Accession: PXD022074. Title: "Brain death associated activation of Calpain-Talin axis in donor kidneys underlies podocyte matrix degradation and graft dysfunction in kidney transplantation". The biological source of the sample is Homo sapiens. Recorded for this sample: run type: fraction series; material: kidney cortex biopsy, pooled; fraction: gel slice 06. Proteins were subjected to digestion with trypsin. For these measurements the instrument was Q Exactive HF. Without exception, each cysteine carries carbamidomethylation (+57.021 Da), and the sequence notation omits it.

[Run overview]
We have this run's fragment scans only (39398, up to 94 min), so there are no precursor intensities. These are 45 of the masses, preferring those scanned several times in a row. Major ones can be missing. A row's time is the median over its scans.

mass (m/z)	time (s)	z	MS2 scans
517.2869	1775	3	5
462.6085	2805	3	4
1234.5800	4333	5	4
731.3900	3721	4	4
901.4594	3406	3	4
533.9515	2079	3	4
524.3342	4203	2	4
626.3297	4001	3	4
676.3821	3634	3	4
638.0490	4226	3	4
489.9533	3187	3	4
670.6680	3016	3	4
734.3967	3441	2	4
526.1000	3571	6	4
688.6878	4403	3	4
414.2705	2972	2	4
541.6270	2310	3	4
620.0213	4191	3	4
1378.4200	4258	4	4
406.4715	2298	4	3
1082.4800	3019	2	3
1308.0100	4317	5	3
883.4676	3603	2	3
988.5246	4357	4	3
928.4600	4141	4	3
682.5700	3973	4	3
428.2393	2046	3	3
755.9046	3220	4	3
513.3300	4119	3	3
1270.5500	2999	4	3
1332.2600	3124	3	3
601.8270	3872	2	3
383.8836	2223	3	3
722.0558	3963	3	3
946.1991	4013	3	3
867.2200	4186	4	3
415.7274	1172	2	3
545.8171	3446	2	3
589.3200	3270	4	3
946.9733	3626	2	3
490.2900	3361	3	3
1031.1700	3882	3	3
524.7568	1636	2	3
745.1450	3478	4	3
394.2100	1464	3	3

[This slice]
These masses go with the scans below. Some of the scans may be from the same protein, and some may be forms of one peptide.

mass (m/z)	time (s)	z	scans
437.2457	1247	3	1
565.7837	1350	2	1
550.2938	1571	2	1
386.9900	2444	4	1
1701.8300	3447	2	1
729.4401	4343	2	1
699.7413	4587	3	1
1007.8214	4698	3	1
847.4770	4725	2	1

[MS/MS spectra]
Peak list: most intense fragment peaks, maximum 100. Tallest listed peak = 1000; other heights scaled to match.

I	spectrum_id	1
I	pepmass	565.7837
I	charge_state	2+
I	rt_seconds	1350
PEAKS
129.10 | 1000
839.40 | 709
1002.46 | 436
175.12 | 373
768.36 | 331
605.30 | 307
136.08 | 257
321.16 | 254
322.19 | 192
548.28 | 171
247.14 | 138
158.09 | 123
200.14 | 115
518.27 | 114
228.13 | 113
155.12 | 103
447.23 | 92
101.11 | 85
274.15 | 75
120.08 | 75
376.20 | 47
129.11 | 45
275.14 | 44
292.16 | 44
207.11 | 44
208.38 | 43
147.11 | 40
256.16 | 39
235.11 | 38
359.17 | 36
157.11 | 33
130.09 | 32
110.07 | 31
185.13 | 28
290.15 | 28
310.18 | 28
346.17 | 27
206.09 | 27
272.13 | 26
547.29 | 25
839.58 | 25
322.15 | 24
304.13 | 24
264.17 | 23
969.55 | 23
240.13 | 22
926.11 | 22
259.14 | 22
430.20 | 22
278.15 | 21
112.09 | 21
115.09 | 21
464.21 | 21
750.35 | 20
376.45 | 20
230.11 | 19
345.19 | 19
Peptide: KYAYSAASGGR
ID confidence: 99%
From: Integrin alpha-2 (ITGA2, P17301)
Fragment ions:
- 175.12: y1
- 376.20: y4
- 447.23: y5
- 518.27: y6
- 605.30: y7
- 768.36: y8
- 839.40: y9
- 1002.46: y10
- 292.16: b2
- 157.11: y1-H2O
- 158.09: y1-NH3
- 272.13: y3-NH3
- 359.17: y4-NH3
- 430.20: y5-NH3
- 750.35: y8-H2O
- 274.15: b2-H2O
- 275.14: b2-NH3
- 345.19: b3-H2O
- 346.17: b3-NH3
- 101.11: a1
- 264.17: a2
- 207.11: YA-CO internal
- 230.11: SAA internal
- 235.11: YA internal
- 112.09: Imm-R-NH3
- 129.11: Imm-R
- 136.08: Imm-Y

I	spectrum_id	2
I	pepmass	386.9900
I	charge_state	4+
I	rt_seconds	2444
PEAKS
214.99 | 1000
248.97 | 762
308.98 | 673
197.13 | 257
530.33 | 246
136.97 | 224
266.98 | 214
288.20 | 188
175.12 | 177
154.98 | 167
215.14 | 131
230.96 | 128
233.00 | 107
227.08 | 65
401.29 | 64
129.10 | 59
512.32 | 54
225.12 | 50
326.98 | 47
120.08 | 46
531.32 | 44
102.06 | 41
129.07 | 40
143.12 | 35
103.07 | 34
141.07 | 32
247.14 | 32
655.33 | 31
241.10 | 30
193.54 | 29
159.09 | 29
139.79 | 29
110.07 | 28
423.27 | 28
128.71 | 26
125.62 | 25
Peptide: TIAFLLKELDILR
ID confidence: 90%
From: Mirror-image polydactyly gene 1 protein (MIPOL1, Q8TD10)
Fragment ions:
- 175.12: y1
- 288.20: y2
- 401.29: y3
- 215.14: b2
- 197.13: b2-H2O
- 102.06: Imm-E
- 120.08: Imm-F

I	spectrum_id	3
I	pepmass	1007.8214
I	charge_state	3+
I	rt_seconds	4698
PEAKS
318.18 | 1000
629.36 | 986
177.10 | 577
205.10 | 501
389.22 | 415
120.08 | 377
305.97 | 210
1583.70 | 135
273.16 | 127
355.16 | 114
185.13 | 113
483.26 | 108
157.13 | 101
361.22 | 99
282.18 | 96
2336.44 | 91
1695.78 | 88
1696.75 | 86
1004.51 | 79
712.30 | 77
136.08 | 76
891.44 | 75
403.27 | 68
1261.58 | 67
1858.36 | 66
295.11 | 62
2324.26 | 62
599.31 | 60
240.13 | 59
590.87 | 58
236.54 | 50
Peptide: GFLAIDGFTQYLLSSECDIFDPEQKK
ID confidence: 90%
From: Inactive phospholipase C-like protein 1 (PLCL1, Q15111)
Fragment ions:
- 403.27: y3
- 629.36: y5
- 1695.78: y14
- 205.10: b2
- 318.18: b3
- 389.22: b4
- 1261.58: y10-H2O
- 599.31: b6-H2O
- 177.10: a2
- 361.22: a4
- 157.13: LA-CO internal
- 185.13: LA internal
- 355.16: PEQ internal
- 483.26: PEQK internal
- 120.08: Imm-F
- 136.08: Imm-Y

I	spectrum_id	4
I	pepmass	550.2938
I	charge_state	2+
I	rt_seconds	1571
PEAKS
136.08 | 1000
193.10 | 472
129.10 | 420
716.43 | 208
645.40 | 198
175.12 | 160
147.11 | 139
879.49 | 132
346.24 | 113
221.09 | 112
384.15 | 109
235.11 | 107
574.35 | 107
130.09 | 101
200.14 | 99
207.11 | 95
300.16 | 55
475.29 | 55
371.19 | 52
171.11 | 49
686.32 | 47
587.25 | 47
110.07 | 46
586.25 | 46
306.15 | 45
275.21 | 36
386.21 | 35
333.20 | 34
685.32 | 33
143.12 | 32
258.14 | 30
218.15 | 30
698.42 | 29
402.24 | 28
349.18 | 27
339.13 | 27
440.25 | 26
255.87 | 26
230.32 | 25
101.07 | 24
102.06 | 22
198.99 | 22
Peptide: GYYAAVEAKK
ID confidence: 99%
From: Superkiller complex protein 2 (SKIC2, Q15477)
Fragment ions:
- 147.11: y1
- 275.21: y2
- 346.24: y3
- 475.29: y4
- 574.35: y5
- 645.40: y6
- 716.43: y7
- 879.49: y8
- 440.25: y8²⁺
- 221.09: b2
- 384.15: b3
- 129.10: y1-H2O
- 130.09: y1-NH3
- 698.42: y7-H2O
- 193.10: a2
- 143.12: AV-CO internal
- 171.11: AV internal
- 200.14: AK internal
- 207.11: YA-CO internal
- 235.11: YA internal
- 300.16: AVE internal
- 306.15: YAA internal
- 371.19: AAVE internal
- 102.06: Imm-E
- 136.08: Imm-Y

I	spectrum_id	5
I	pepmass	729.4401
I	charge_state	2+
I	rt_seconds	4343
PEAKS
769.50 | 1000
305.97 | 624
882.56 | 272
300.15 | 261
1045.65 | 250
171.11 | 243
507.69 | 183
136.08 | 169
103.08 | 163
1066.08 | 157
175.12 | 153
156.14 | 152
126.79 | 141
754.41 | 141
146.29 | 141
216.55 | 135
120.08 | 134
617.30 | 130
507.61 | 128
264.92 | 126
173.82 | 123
Peptide: VAELYLPLLSIAR
ID confidence: 99%
From: Dedicator of cytokinesis protein 6 (DOCK6, Q96HP0)
Fragment ions:
- 175.12: y1
- 769.50: y7
- 882.56: y8
- 1045.65: y9
- 171.11: b2
- 300.15: b3
- 136.08: Imm-Y

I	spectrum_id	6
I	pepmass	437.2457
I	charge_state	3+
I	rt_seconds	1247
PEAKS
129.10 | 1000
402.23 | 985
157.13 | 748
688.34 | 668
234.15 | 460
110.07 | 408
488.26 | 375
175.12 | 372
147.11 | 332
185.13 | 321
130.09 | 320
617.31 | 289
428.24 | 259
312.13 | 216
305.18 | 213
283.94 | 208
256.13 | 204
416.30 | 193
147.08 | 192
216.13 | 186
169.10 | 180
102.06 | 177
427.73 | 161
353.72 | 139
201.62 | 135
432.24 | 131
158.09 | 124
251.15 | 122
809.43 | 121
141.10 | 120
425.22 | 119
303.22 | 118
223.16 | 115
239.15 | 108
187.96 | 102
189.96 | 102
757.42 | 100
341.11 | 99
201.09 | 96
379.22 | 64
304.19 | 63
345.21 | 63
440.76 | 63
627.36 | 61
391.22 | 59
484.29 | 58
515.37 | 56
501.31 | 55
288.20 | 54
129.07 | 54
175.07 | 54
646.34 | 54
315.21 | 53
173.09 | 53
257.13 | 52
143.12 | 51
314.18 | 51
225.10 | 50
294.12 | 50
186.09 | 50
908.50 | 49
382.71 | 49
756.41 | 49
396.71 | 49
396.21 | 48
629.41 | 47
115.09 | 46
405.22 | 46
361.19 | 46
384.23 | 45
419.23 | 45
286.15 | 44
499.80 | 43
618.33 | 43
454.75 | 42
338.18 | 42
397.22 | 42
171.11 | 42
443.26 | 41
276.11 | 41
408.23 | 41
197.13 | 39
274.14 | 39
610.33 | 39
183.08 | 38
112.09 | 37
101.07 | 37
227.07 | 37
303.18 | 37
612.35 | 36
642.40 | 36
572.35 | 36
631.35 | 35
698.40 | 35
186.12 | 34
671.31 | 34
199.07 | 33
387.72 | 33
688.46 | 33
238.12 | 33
Peptide: SSHLKGQAVPASK
ID confidence: 99%
From: Isoform 2 of Synaptopodin (SYNPO, Q8N3V7-2) (or a close relative)
Fragment ions:
- 147.11: y1
- 234.15: y2
- 305.18: y3
- 402.23: y4
- 201.62: y4²⁺
- 501.31: y5
- 251.15: y5²⁺
- 572.35: y6
- 757.42: y8
- 379.22: y8²⁺
- 443.26: y9²⁺
- 499.80: y10²⁺
- 408.23: y12³⁺
- 175.07: b2
- 312.13: b3
- 425.22: b4
- 610.33: b6
- 809.43: b8
- 405.22: b8²⁺
- 908.50: b9
- 454.75: b9²⁺
- 129.10: y1-H2O
- 130.09: y1-NH3
- 216.13: y2-H2O
- 384.23: y4-H2O
- 294.12: b3-H2O
- 361.19: b7-NH3²⁺
- 396.21: b8-H2O²⁺
- 396.71: b8-NH3²⁺
- 147.08: a2
- 397.22: a4
- 238.12: PAS-H2O internal
- 256.13: PAS internal
- 257.13: GQA internal
- 314.18: KGQ internal
- 338.18: SHL internal
- 101.07: Imm-Q
- 110.07: Imm-H

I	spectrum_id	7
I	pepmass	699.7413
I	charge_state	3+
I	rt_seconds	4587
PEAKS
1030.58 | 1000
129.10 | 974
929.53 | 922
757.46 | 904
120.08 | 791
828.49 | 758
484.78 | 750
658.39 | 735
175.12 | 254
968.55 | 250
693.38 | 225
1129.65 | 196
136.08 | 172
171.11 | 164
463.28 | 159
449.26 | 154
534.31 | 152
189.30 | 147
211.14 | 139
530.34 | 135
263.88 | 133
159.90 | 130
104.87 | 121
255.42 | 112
Peptide: FKKDPPLAAVTTAVQELLR
ID confidence: 90%
From: Superkiller complex protein 2 (SKIC2, Q15477)
Fragment ions:
- 175.12: y1
- 658.39: y5
- 757.46: y6
- 828.49: y7
- 929.53: y8
- 1030.58: y9
- 1129.65: y10
- 449.26: b8²⁺
- 968.55: b9
- 484.78: b9²⁺
- 534.31: b10²⁺
- 171.11: AV internal
- 211.14: PL internal
- 120.08: Imm-F

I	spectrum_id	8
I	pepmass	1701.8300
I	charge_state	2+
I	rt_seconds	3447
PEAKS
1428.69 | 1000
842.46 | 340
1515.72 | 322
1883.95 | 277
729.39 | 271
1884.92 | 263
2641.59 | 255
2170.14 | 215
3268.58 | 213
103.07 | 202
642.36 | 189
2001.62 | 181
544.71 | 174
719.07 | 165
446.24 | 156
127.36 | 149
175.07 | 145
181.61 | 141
Peptide: SSPGLYTSPGQDSLQPTAVSPPYGGDISPVSPSR with an M+1 precursor
ID confidence: 55%
Next best: anything else (45%)
From: Isoform 2 of Synaptopodin (SYNPO, Q8N3V7-2) (or a close relative), if the peptide is right
Fragment ions:
- 446.24: y4
- 642.36: y6
- 729.39: y7
- 842.46: y8
- 1428.69: y14
- 1515.72: y15
- 1883.95: y19
- 175.07: b2

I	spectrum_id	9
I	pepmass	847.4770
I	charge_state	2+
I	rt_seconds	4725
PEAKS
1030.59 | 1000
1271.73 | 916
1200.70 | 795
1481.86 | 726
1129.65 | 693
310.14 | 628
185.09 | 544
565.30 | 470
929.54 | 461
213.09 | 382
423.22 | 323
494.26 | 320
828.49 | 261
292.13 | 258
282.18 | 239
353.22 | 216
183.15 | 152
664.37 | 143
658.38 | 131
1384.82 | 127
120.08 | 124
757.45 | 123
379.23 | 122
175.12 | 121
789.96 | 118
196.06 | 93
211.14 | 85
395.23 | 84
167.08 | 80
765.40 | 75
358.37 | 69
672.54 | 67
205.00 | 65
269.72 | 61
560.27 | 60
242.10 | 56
Compared with scan 7, this peptide measures about 403.26 Da lighter. Shared peaks include that scan's y1, y5, y6, y7, y8, y9 and y10. Shifted by that mass: scan 7's b9 to 565.30 (b6 here).
Peptide: DPPLAAVTTAVQELLR
ID confidence: 99%
From: Superkiller complex protein 2 (SKIC2, Q15477)
Fragment ions:
- 175.12: y1
- 658.38: y5
- 757.45: y6
- 828.49: y7
- 929.54: y8
- 1030.59: y9
- 1129.65: y10
- 1200.70: y11
- 1271.73: y12
- 1384.82: y13
- 1481.86: y14
- 789.96: y15²⁺
- 213.09: b2
- 310.14: b3
- 423.22: b4
- 494.26: b5
- 565.30: b6
- 664.37: b7
- 292.13: b3-H2O
- 185.09: a2
- 395.23: a4
- 183.15: PL-CO internal
- 211.14: PL internal
- 282.18: PLA internal
- 353.22: PLAA internal
- 379.23: PPLA internal

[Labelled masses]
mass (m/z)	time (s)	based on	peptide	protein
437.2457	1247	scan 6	SSHLKGQAVPASK	SYNPO (or a close relative)
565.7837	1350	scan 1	KYAYSAASGGR	ITGA2
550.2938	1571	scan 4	GYYAAVEAKK	SKIC2
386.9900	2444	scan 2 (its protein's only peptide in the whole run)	TIAFLLKELDILR	MIPOL1 (rests on one peptide)
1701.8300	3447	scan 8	SSPGLYTSPGQDSLQPTAVSPPYGGDISPVSPSR with an M+1 precursor (uncertain)	SYNPO (or a close relative), if the peptide is right
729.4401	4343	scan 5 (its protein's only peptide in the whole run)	VAELYLPLLSIAR	DOCK6 (rests on one peptide)
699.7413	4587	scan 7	FKKDPPLAAVTTAVQELLR	SKIC2
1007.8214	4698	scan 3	GFLAIDGFTQYLLSSECDIFDPEQKK	PLCL1
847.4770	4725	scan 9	DPPLAAVTTAVQELLR	SKIC2

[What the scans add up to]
- Scans 4, 7 and 9: 3 peptides of Superkiller complex protein 2 (SKIC2, Q15477). These scans cover residues 517-526 and 952-970 of its 1246 residues.